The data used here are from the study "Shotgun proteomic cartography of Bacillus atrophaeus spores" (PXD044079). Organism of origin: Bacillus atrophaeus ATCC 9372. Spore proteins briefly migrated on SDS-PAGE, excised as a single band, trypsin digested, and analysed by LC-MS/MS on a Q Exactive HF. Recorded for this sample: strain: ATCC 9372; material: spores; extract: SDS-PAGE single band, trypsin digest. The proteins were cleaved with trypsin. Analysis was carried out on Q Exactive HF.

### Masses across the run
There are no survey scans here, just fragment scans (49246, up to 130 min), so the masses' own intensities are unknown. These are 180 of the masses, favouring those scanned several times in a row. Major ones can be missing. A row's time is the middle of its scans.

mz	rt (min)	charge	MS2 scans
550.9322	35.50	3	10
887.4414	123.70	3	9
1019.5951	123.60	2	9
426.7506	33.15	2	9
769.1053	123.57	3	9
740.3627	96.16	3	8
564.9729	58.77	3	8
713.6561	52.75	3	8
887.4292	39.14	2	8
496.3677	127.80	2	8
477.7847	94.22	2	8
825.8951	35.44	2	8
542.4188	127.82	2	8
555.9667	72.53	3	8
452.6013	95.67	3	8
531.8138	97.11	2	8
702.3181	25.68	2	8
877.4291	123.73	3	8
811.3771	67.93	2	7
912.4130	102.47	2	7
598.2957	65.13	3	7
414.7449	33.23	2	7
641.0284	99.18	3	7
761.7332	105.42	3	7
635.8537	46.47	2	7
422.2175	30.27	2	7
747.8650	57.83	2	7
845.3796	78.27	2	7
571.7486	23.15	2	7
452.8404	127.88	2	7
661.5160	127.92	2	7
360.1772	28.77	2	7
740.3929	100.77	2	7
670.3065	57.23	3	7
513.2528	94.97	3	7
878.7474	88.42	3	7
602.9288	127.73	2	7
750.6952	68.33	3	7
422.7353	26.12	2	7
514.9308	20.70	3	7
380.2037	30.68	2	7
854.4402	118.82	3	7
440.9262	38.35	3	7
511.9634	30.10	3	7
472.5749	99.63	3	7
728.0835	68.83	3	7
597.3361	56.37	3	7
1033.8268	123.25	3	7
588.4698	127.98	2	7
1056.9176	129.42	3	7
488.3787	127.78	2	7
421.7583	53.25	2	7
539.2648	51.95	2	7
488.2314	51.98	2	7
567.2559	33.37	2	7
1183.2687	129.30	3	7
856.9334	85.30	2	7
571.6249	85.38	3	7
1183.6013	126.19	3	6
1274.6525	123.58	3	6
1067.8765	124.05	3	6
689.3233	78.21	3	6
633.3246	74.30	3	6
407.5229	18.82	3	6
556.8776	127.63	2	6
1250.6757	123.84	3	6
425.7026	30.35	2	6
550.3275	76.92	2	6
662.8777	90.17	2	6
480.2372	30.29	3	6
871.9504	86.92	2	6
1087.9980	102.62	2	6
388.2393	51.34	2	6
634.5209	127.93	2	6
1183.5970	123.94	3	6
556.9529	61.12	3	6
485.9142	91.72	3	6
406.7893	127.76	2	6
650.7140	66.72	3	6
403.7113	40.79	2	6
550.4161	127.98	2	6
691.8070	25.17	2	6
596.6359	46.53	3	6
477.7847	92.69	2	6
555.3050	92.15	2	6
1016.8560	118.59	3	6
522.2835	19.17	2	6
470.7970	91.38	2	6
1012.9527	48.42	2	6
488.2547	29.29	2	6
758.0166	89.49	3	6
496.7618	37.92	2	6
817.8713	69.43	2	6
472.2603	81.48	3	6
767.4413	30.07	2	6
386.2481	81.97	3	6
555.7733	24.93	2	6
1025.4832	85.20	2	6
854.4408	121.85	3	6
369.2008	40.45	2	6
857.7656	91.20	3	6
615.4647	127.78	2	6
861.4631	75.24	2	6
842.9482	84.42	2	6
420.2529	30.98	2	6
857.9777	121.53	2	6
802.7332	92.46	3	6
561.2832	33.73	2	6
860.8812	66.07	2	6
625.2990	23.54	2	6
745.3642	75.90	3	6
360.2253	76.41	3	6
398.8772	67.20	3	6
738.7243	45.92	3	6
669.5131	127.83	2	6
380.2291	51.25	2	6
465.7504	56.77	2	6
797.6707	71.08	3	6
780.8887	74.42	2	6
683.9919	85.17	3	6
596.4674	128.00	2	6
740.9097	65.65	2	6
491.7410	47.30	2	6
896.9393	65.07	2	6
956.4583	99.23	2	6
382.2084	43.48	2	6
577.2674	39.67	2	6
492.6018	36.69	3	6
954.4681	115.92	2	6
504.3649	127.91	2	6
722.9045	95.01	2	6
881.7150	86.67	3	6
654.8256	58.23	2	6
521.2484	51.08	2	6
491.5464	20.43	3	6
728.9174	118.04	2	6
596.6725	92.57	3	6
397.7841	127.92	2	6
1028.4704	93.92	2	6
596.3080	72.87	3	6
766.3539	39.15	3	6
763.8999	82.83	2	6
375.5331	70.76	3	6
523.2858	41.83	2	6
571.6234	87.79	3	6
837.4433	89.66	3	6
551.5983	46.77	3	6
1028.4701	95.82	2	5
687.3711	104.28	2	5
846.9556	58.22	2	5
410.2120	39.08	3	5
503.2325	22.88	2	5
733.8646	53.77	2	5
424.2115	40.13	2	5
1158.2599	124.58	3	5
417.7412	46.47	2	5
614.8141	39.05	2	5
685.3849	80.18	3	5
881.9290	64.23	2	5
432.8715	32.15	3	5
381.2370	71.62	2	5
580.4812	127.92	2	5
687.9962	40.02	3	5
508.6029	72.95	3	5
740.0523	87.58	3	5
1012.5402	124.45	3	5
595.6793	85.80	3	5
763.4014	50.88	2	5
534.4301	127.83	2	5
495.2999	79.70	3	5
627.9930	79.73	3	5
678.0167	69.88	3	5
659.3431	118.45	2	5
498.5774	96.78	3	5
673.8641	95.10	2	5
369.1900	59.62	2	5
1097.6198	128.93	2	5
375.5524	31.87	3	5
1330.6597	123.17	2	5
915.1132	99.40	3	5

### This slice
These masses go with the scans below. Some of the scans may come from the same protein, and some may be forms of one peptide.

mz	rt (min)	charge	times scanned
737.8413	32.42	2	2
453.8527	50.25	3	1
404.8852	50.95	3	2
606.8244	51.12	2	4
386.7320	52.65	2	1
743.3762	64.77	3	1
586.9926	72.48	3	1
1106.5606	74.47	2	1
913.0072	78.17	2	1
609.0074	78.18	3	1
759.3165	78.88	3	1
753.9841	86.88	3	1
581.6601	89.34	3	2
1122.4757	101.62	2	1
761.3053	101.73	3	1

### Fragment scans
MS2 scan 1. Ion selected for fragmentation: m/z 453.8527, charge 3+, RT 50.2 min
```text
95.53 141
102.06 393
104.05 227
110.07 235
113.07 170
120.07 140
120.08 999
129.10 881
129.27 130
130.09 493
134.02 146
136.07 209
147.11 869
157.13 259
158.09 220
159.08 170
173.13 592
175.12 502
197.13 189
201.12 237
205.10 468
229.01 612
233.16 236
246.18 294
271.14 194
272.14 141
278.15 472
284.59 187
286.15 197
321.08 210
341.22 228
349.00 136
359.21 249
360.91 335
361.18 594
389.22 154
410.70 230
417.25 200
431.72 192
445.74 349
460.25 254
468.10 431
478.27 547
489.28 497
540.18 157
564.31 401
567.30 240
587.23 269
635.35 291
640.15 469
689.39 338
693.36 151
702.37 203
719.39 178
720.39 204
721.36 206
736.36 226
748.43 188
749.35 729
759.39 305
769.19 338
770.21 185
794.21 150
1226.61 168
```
Likeliest peptide: REEGDEISLMK with an iron(III) ion in place of three protons (+52.911 Da); the site is not settled
Confidence: 0.90
Could also be: -
From: YurY (BATR1942_14270, A0ABN3ZCF9)
Assignments:
| m/z | ion |
|---|---|
| 102.06 | imm(E) |
| 104.05 | imm(M) |
| 129.10 | y1-18 |
| 130.09 | y1-17 |
| 147.11 | y1 |
| 278.15 | y2 |
| 286.15 | b2 |
| 460.25 | y4-18 |
| 468.10 | b3 |
| 478.27 | y4 |
| 640.15 | b5 |
| 720.39 | y6 |
| 769.19 | b6 |

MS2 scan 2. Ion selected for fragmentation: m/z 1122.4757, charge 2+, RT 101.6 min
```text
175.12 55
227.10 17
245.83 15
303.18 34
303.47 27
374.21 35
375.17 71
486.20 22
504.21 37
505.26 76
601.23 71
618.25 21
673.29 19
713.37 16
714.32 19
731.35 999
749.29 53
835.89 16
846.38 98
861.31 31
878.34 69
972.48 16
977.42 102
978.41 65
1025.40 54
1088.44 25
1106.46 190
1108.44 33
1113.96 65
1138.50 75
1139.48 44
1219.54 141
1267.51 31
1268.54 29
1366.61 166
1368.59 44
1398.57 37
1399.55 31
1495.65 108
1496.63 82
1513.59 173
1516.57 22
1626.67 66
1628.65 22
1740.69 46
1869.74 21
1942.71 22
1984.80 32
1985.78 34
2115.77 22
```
Likeliest peptide: KMDENMEFLEMDPEMAQR
Confidence: 0.99
Could also be: -
From: YurY (BATR1942_14270, A0ABN3ZCF9)
Assignments:
| m/z | ion |
|---|---|
| 175.12 | y1 |
| 227.10 | PE internal |
| 303.18 | y2 |
| 374.21 | y3 |
| 375.17 | b3 |
| 486.20 | b4-18 |
| 504.21 | b4 |
| 505.26 | y4 |
| 601.23 | b5-17 |
| 618.25 | b5 |
| 714.32 | y6-17 |
| 731.35 | y6 |
| 749.29 | b6 |
| 846.38 | y7 |
| 861.31 | b7-17 |
| 878.34 | b7 |
| 977.42 | y8 |
| 1025.40 | b8 |
| 1088.44 | y9-18 |
| 1106.46 | y9 |
| 1113.96 | precursor-17(2+) |
| 1138.50 | b9 |
| 1219.54 | y10 |
| 1267.51 | b10 |
| 1366.61 | y11 |
| 1398.57 | b11 |
| 1495.65 | y12 |
| 1513.59 | b12 |
| 1626.67 | y13 |
| 1984.80 | y16 |

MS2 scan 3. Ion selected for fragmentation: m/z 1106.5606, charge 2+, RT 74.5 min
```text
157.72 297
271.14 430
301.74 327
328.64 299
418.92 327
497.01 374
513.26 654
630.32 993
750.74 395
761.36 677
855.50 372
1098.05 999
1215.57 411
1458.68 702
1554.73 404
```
Likeliest peptide: GVNLEIKGGEFHAVMGPNGTGK
Confidence: 0.60
Could also be: -
From: YurY (BATR1942_14270, A0ABN3ZCF9), if the peptide is right
Assignments:
| m/z | ion |
|---|---|
| 271.14 | b3 |
| 513.26 | b5 |
| 630.32 | y7 |
| 761.36 | y8 |
| 1098.05 | precursor-17(2+) |
| 1458.68 | y15 |

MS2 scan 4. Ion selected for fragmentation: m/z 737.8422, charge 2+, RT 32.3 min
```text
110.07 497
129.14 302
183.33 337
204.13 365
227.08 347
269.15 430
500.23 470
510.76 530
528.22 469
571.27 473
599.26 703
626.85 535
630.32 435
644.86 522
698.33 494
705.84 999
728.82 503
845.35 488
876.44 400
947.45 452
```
Likeliest peptide: GGEFHAVM[+15.9949]GPNGTGK
Confidence: 0.90
Could also be: -
From: YurY (BATR1942_14270, A0ABN3ZCF9)
Assignments:
| m/z | ion |
|---|---|
| 110.07 | imm(H) |
| 204.13 | y2 |
| 500.23 | b10(2+) |
| 528.22 | b5 |
| 599.26 | b6 |
| 630.32 | y7 |
| 698.33 | b7 |
| 705.84 | precursor-64(2+) |
| 728.82 | precursor-18(2+) |
| 845.35 | b8 |
| 876.44 | y9 |
| 947.45 | y10 |

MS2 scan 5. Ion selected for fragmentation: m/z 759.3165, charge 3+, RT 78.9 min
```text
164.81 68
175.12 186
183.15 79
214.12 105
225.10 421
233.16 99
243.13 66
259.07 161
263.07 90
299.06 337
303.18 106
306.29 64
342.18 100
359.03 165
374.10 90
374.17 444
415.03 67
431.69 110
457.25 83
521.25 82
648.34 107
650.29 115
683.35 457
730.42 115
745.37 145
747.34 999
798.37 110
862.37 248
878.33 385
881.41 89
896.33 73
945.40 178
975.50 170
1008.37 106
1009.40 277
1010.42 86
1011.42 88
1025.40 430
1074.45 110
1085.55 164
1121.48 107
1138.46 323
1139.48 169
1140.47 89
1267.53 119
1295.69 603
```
Relative to scan 2, the neutral mass is about 31.99 Da heavier. The peaks in common include that scan's b7, b8, b10, y1 and y2. Moved by the same mass: that scan's y8 to 1009.40, y9 to 1138.46.
Likeliest peptide: KMDENMEFLEM[+15.9949]DPEM[+15.9949]AQR
Confidence: 0.99
Could also be: -
From: YurY (BATR1942_14270, A0ABN3ZCF9)
Assignments:
| m/z | ion |
|---|---|
| 175.12 | y1 |
| 243.13 | LE internal |
| 263.07 | M[+15.9949]D internal |
| 303.18 | y2 |
| 342.18 | y6-64(2+) |
| 374.17 | y6(2+) |
| 431.69 | y7(2+) |
| 457.25 | y4-64 |
| 521.25 | y4 |
| 650.29 | y5 |
| 683.35 | y6-64 |
| 747.34 | y6 |
| 798.37 | y7-64 |
| 862.37 | y7 |
| 878.33 | b7 |
| 945.40 | y8-64 |
| 1008.37 | b8-17 |
| 1009.40 | y8 |
| 1025.40 | b8 |
| 1074.45 | y9-64 |
| 1121.48 | b9-17 |
| 1138.46 | y9 |
| 1267.53 | b10 |

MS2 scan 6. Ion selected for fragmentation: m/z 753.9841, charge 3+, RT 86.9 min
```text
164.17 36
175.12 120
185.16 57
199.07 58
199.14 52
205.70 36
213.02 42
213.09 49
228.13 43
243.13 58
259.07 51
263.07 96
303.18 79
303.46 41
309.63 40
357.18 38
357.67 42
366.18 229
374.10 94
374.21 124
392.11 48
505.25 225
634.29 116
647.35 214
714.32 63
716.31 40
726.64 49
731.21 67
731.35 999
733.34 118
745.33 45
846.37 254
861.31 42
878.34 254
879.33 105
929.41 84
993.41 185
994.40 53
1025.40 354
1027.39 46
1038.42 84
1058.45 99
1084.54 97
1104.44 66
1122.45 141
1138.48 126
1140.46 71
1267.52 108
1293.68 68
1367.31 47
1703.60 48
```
Against scan 5, the neutral mass is about 16.00 Da lighter. The peaks in common include scan 5's b7, b8, b10, y1 and y2. Shifted by that mass, divided by the ion's charge: that scan's y4 to 505.25, y5 to 634.29, y6 to 731.35, y6(2+) to 366.18, y7 to 846.37.
Likeliest peptide: KMDENMEFLEM[+15.9949]DPEMAQR
Confidence: 0.99
Could also be: -
From: YurY (BATR1942_14270, A0ABN3ZCF9)
Assignments:
| m/z | ion |
|---|---|
| 175.12 | y1 |
| 213.09 | DP internal |
| 243.13 | LE internal |
| 263.07 | M[+15.9949]D internal |
| 303.18 | y2 |
| 309.63 | b5(2+) |
| 357.18 | y6-18(2+) |
| 357.67 | y6-17(2+) |
| 366.18 | y6(2+) |
| 374.10 | EM[+15.9949]D-18 internal |
| 374.21 | y3 |
| 392.11 | EM[+15.9949]D internal |
| 505.25 | y4 |
| 634.29 | y5 |
| 714.32 | y6-17 |
| 731.35 | y6 |
| 846.37 | y7 |
| 861.31 | b7-17 |
| 878.34 | b7 |
| 929.41 | y8-64 |
| 993.41 | y8 |
| 1025.40 | b8 |
| 1058.45 | y9-64 |
| 1104.44 | y9-18 |
| 1122.45 | y9 |
| 1138.48 | b9 |
| 1267.52 | b10 |

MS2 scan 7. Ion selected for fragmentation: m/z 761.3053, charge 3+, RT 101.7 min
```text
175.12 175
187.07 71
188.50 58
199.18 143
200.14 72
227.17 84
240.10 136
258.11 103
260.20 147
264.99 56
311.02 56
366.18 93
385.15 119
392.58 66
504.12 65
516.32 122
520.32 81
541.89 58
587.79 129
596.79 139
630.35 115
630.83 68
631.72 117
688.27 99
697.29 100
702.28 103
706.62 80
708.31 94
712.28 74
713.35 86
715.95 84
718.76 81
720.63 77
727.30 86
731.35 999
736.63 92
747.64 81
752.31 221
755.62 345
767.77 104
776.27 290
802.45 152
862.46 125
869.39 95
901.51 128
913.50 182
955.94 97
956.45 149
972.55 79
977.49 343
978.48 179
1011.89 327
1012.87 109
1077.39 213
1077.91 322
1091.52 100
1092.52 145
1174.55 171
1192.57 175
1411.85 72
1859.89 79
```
Likeliest peptide: KMDENMEFLEMDPEMAQR plus a potassium ion in place of a proton (+37.956 Da), site not determined
Confidence: 0.40
Could also be: -
From: YurY (BATR1942_14270, A0ABN3ZCF9), if the peptide is right
Assignments:
| m/z | ion |
|---|---|
| 175.12 | y1 |
| 366.18 | y6(2+) |
| 713.35 | y6-18 |
| 718.76 | b11(2+) |
| 731.35 | y6 |
| 755.62 | precursor-17(3+) |
| 767.77 | b12-17(2+) |
| 776.27 | b12(2+) |
| 1011.89 | y16(2+) |
| 1077.39 | y17(2+) |

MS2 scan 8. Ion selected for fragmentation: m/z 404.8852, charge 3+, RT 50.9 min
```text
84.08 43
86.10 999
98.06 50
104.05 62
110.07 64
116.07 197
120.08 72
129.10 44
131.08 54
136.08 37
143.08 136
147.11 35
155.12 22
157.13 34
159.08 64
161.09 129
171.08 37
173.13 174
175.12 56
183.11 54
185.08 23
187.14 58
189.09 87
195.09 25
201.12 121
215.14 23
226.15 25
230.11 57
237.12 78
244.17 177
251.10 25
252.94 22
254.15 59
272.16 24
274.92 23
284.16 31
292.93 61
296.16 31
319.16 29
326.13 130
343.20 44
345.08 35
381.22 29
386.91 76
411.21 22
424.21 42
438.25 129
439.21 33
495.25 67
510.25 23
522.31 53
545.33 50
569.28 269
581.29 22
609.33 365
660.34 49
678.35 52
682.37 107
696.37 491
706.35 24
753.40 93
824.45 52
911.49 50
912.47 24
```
Likeliest peptide: STLSAAIMGHPK
Confidence: 0.99
Could also be: -
From: YurY (BATR1942_14270, A0ABN3ZCF9)
Assignments:
| m/z | ion |
|---|---|
| 84.08 | imm(K-17) |
| 86.10 | imm(L/I) |
| 104.05 | imm(M) |
| 110.07 | imm(H) |
| 129.10 | y1-18 |
| 131.08 | SA-28 internal |
| 143.08 | AA internal |
| 147.11 | y1 |
| 159.08 | SA internal |
| 161.09 | a2 |
| 171.08 | b2-18 |
| 173.13 | LS-28 internal |
| 183.11 | LS-18 internal |
| 187.14 | TL-28 internal |
| 189.09 | b2 |
| 195.09 | GH internal |
| 201.12 | LS internal |
| 215.14 | TL internal |
| 226.15 | y2-18 |
| 230.11 | SAA internal |
| 244.17 | y2 |
| 254.15 | LSA-18 internal |
| 272.16 | LSA internal |
| 284.16 | b3-18 |
| 326.13 | MGH internal |
| 343.20 | LSAA internal |
| 381.22 | y3 |
| 438.25 | y4 |
| 439.21 | IMGH internal |
| 569.28 | y5 |
| 682.37 | y6 |
| 753.40 | y7 |
| 824.45 | y8 |

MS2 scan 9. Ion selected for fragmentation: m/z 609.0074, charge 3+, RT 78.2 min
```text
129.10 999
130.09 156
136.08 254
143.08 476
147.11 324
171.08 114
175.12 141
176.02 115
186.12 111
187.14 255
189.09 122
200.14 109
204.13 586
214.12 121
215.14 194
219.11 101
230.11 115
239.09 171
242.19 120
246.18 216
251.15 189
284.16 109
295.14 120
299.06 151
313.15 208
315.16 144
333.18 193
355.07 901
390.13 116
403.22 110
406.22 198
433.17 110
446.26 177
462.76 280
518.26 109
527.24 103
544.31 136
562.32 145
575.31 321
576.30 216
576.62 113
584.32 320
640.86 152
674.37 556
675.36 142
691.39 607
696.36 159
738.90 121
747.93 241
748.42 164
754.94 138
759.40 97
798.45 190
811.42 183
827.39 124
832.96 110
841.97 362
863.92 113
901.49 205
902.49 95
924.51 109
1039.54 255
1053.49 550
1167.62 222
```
Likeliest peptide: AASTLTIKDLHVEIEGK
Confidence: 0.99
Could also be: -
From: YurY (BATR1942_14270, A0ABN3ZCF9)
Assignments:
| m/z | ion |
|---|---|
| 129.10 | y1-18 |
| 130.09 | y1-17 |
| 143.08 | b2 |
| 147.11 | y1 |
| 171.08 | ST-18 internal |
| 186.12 | y2-18 |
| 187.14 | TL-28 internal |
| 189.09 | ST internal |
| 204.13 | y2 |
| 215.14 | TL internal |
| 230.11 | b3 |
| 242.19 | IK internal |
| 251.15 | LH internal |
| 313.15 | b4-18 |
| 315.16 | y3-18 |
| 333.18 | y3 |
| 403.22 | STLT internal |
| 406.22 | y7(2+) |
| 446.26 | y4 |
| 462.76 | y8(2+) |
| 575.31 | y5 |
| 584.32 | y10(2+) |
| 640.86 | y11(2+) |
| 674.37 | y6 |
| 691.39 | y12(2+) |
| 747.93 | y13(2+) |
| 798.45 | y14(2+) |
| 811.42 | y7 |
| 832.96 | y15-18(2+) |
| 841.97 | y15(2+) |
| 901.49 | b9 |
| 924.51 | y8 |
| 1039.54 | y9 |
| 1167.62 | y10 |

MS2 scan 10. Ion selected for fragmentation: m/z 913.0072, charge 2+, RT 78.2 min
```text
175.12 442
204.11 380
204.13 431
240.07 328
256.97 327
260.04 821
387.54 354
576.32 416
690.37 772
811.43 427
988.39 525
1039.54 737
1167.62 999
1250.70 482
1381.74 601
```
The same neutral mass as scan 9, at another charge and at about the same time. Shared peaks include scan 9's y2, y7, y9 and y10.
Likeliest peptide: AASTLTIKDLHVEIEGK
Confidence: 0.90
Could also be: -
From: YurY (BATR1942_14270, A0ABN3ZCF9)
Assignments:
| m/z | ion |
|---|---|
| 204.13 | y2 |
| 576.32 | b11(2+) |
| 690.37 | b13(2+) |
| 811.43 | y7 |
| 1039.54 | y9 |
| 1167.62 | y10 |
| 1250.70 | b12 |
| 1381.74 | y12 |

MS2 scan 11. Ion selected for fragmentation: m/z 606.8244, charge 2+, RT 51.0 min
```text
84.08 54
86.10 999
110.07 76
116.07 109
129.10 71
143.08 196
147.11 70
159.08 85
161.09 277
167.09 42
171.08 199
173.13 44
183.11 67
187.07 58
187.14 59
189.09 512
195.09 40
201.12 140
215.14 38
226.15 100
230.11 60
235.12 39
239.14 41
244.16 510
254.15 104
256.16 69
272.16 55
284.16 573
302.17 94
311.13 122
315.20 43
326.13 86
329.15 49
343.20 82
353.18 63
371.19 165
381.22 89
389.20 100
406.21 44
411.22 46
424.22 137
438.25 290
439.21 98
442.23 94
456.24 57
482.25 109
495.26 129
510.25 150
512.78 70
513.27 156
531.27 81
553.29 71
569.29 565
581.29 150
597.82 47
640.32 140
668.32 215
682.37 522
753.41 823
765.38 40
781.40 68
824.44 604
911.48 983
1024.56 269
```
Same neutral mass as scan 8, in a different charge state and at about the same time. The peaks in common include that scan's y1, y2, y3, y4, y5, y6, y7 and y8.
Likeliest peptide: STLSAAIMGHPK
Confidence: 0.99
Could also be: -
From: YurY (BATR1942_14270, A0ABN3ZCF9)
Assignments:
| m/z | ion |
|---|---|
| 84.08 | imm(K-17) |
| 86.10 | imm(L/I) |
| 110.07 | imm(H) |
| 129.10 | y1-18 |
| 143.08 | AA internal |
| 147.11 | y1 |
| 159.08 | SA internal |
| 161.09 | a2 |
| 167.09 | GH-28 internal |
| 171.08 | b2-18 |
| 173.13 | LS-28 internal |
| 183.11 | LS-18 internal |
| 187.14 | TL-28 internal |
| 189.09 | b2 |
| 195.09 | GH internal |
| 201.12 | LS internal |
| 215.14 | TL internal |
| 226.15 | y2-18 |
| 230.11 | SAA internal |
| 235.12 | HP internal |
| 244.16 | y2 |
| 254.15 | LSA-18 internal |
| 256.16 | AAI internal |
| 272.16 | LSA internal |
| 284.16 | b3-18 |
| 302.17 | b3 |
| 326.13 | MGH internal |
| 343.20 | LSAA internal |
| 371.19 | b4-18 |
| 381.22 | y3 |
| 389.20 | b4 |
| 438.25 | y4 |
| 439.21 | IMGH internal |
| 442.23 | b5-18 |
| 456.24 | y9(2+) |
| 512.78 | y10(2+) |
| 513.27 | b6-18 |
| 531.27 | b6 |
| 569.29 | y5 |
| 597.82 | precursor-18(2+) |
| 682.37 | y6 |
| 753.41 | y7 |
| 824.44 | y8 |
| 911.48 | y9 |
| 1024.56 | y10 |

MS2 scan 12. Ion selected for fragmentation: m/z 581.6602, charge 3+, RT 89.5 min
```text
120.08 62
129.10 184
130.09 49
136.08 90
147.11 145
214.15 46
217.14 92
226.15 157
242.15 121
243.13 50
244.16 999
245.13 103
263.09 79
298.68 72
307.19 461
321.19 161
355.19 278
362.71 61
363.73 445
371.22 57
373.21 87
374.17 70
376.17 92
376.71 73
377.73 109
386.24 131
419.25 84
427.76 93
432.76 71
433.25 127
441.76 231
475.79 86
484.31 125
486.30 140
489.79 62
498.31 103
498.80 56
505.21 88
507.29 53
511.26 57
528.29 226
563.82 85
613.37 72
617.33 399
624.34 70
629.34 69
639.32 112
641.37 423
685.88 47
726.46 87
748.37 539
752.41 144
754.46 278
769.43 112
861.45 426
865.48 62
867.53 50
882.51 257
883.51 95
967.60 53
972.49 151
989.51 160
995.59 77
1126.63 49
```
Likeliest peptide: KRNEILQLMMIEPK
Confidence: 0.99
Could also be: -
From: YurY (BATR1942_14270, A0ABN3ZCF9)
Assignments:
| m/z | ion |
|---|---|
| 129.10 | y1-18 |
| 130.09 | y1-17 |
| 147.11 | y1 |
| 214.15 | LQ-28 internal |
| 217.14 | LM-28 internal |
| 226.15 | y2-18 |
| 242.15 | LQ internal |
| 243.13 | EI internal |
| 244.16 | y2 |
| 245.13 | LM internal |
| 263.09 | MM internal |
| 321.19 | b5(2+) |
| 355.19 | y3-18 |
| 373.21 | y3 |
| 374.17 | MIE internal |
| 376.17 | LMM internal |
| 377.73 | b6(2+) |
| 432.76 | b7-18(2+) |
| 433.25 | b7-17(2+) |
| 441.76 | b7(2+) |
| 486.30 | y4 |
| 489.79 | b8-17(2+) |
| 498.31 | b8(2+) |
| 505.21 | MMIE internal |
| 511.26 | b4-17 |
| 528.29 | b4 |
| 563.82 | b9(2+) |
| 613.37 | a5 |
| 617.33 | y5 |
| 624.34 | b5-17 |
| 629.34 | b10(2+) |
| 641.37 | b5 |
| 685.88 | b11(2+) |
| 726.46 | a6 |
| 748.37 | y6 |
| 754.46 | b6 |
| 861.45 | y7 |
| 865.48 | b7-17 |
| 882.51 | b7 |
| 967.60 | a8 |
| 972.49 | y8-17 |
| 989.51 | y8 |
| 995.59 | b8 |
| 1126.63 | b9 |

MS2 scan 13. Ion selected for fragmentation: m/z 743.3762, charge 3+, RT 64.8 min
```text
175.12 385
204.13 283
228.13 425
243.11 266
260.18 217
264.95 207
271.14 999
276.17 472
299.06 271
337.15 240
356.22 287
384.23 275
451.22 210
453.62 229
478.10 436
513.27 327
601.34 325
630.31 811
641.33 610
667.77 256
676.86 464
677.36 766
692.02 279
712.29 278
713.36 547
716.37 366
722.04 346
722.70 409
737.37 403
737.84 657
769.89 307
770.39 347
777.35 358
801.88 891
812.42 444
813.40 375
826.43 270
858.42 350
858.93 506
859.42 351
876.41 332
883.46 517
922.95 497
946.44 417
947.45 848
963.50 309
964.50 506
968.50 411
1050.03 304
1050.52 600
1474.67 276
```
Relative to scan 4, the neutral mass is about 753.44 Da heavier. The peaks in common include scan 4's y2, y7 and y10.
Likeliest peptide: GVNLEIKGGEFHAVM[+15.9949]GPNGTGK
Confidence: 0.90
Could also be: -
From: YurY (BATR1942_14270, A0ABN3ZCF9)
Assignments:
| m/z | ion |
|---|---|
| 204.13 | y2 |
| 271.14 | b3 |
| 356.22 | a4 |
| 384.23 | b4 |
| 513.27 | b5 |
| 630.31 | y7 |
| 641.33 | b12(2+) |
| 676.86 | b13(2+) |
| 677.36 | b13(2+) isotope |
| 713.36 | y8-64 |
| 722.04 | precursor-64(3+) |
| 737.37 | precursor-18(3+) |
| 737.84 | y15(2+) |
| 777.35 | y8 |
| 801.88 | y16(2+) |
| 812.42 | y9-64 |
| 826.43 | y17-64(2+) |
| 858.42 | y17(2+) |
| 876.41 | y9 |
| 883.46 | y10-64 |
| 922.95 | y18(2+) |
| 947.45 | y10 |
| 1474.67 | y15 |

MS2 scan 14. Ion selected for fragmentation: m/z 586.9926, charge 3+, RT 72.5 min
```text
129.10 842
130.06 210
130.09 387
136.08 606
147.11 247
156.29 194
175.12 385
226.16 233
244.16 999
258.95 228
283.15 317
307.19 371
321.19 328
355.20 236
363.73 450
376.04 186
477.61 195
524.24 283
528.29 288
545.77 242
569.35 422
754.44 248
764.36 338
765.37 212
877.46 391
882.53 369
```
Compared with scan 12, this peptide measures about 16.00 Da heavier. The peaks in common include scan 12's b4, b5(2+), b6, b7, y1 and y2. Moved by the same mass: that scan's y6 to 764.36, y7 to 877.46.
Likeliest peptide: KRNEILQLMM[+15.9949]IEPK
Confidence: 0.50
Could also be: KRNEILQLM[+15.9949]MIEPK - 0.45
The site of the modification is ambiguous.
From: YurY (BATR1942_14270, A0ABN3ZCF9)
Assignments for the leading candidate:
| m/z | ion |
|---|---|
| 129.10 | y1-18 |
| 130.09 | y1-17 |
| 147.11 | y1 |
| 226.16 | y2-18 |
| 244.16 | y2 |
| 321.19 | b5(2+) |
| 355.20 | y3-18 |
| 528.29 | b4 |
| 754.44 | b6 |
| 764.36 | y6 |
| 877.46 | y7 |
| 882.53 | b7 |

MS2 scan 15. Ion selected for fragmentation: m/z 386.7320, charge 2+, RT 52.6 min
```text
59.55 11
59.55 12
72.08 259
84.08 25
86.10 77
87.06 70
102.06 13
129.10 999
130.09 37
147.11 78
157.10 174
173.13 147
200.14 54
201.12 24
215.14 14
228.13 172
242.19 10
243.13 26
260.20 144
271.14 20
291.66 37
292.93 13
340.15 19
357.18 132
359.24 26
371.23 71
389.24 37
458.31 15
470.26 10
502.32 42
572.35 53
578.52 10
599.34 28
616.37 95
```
Likeliest peptide: GVNLEIK
Confidence: 0.99
Could also be: -
From: YurY (BATR1942_14270, A0ABN3ZCF9)
Assignments:
| m/z | ion |
|---|---|
| 72.08 | imm(V) |
| 84.08 | imm(K-17) |
| 86.10 | imm(L/I) |
| 87.06 | imm(N) |
| 102.06 | imm(E) |
| 129.10 | a2 |
| 130.09 | y1-17 |
| 147.11 | y1 |
| 157.10 | b2 |
| 200.14 | NL-28 internal |
| 215.14 | LE-28 internal |
| 228.13 | NL internal |
| 242.19 | y2-18 |
| 243.13 | LE internal |
| 260.20 | y2 |
| 271.14 | b3 |
| 357.18 | NLE internal |
| 371.23 | y3-18 |
| 389.24 | y3 |
| 470.26 | NLEI internal |
| 502.32 | y4 |
| 599.34 | y5-17 |
| 616.37 | y5 |

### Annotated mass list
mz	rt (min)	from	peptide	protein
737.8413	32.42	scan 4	GGEFHAVM[+15.9949]GPNGTGK	YurY (A0ABN3ZCF9)
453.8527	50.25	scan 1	REEGDEISLMK plus an iron(III) ion in place of three protons (+52.911 Da), site not determined	YurY (A0ABN3ZCF9)
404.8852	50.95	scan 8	STLSAAIMGHPK	YurY (A0ABN3ZCF9)
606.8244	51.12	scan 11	STLSAAIMGHPK	YurY (A0ABN3ZCF9)
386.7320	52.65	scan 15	GVNLEIK	YurY (A0ABN3ZCF9)
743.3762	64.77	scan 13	GVNLEIKGGEFHAVM[+15.9949]GPNGTGK	YurY (A0ABN3ZCF9)
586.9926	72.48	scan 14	KRNEILQLMM[+15.9949]IEPK (site uncertain)	YurY (A0ABN3ZCF9)
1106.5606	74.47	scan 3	GVNLEIKGGEFHAVMGPNGTGK (uncertain)	YurY (A0ABN3ZCF9), if the peptide is right
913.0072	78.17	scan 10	AASTLTIKDLHVEIEGK	YurY (A0ABN3ZCF9)
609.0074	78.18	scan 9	AASTLTIKDLHVEIEGK	YurY (A0ABN3ZCF9)
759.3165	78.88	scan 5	KMDENMEFLEM[+15.9949]DPEM[+15.9949]AQR	YurY (A0ABN3ZCF9)
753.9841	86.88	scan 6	KMDENMEFLEM[+15.9949]DPEMAQR	YurY (A0ABN3ZCF9)
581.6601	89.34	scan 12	KRNEILQLMMIEPK	YurY (A0ABN3ZCF9)
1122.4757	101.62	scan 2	KMDENMEFLEMDPEMAQR	YurY (A0ABN3ZCF9)
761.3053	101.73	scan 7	KMDENMEFLEMDPEMAQR plus a potassium ion in place of a proton (+37.956 Da), site not determined (only a guess)	YurY (A0ABN3ZCF9), if the peptide is right

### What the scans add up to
- Scans 1, 2, 4, 5, 6, 8, 9, 10, 11, 12, 13, 14 and 15: 8 peptides of YurY (BATR1942_14270, A0ABN3ZCF9). These scans cover residues 2-18, 23-56, 111-121, 125-142 and 154-167 of its 261 residues. Scans 3 and 7 may belong here too.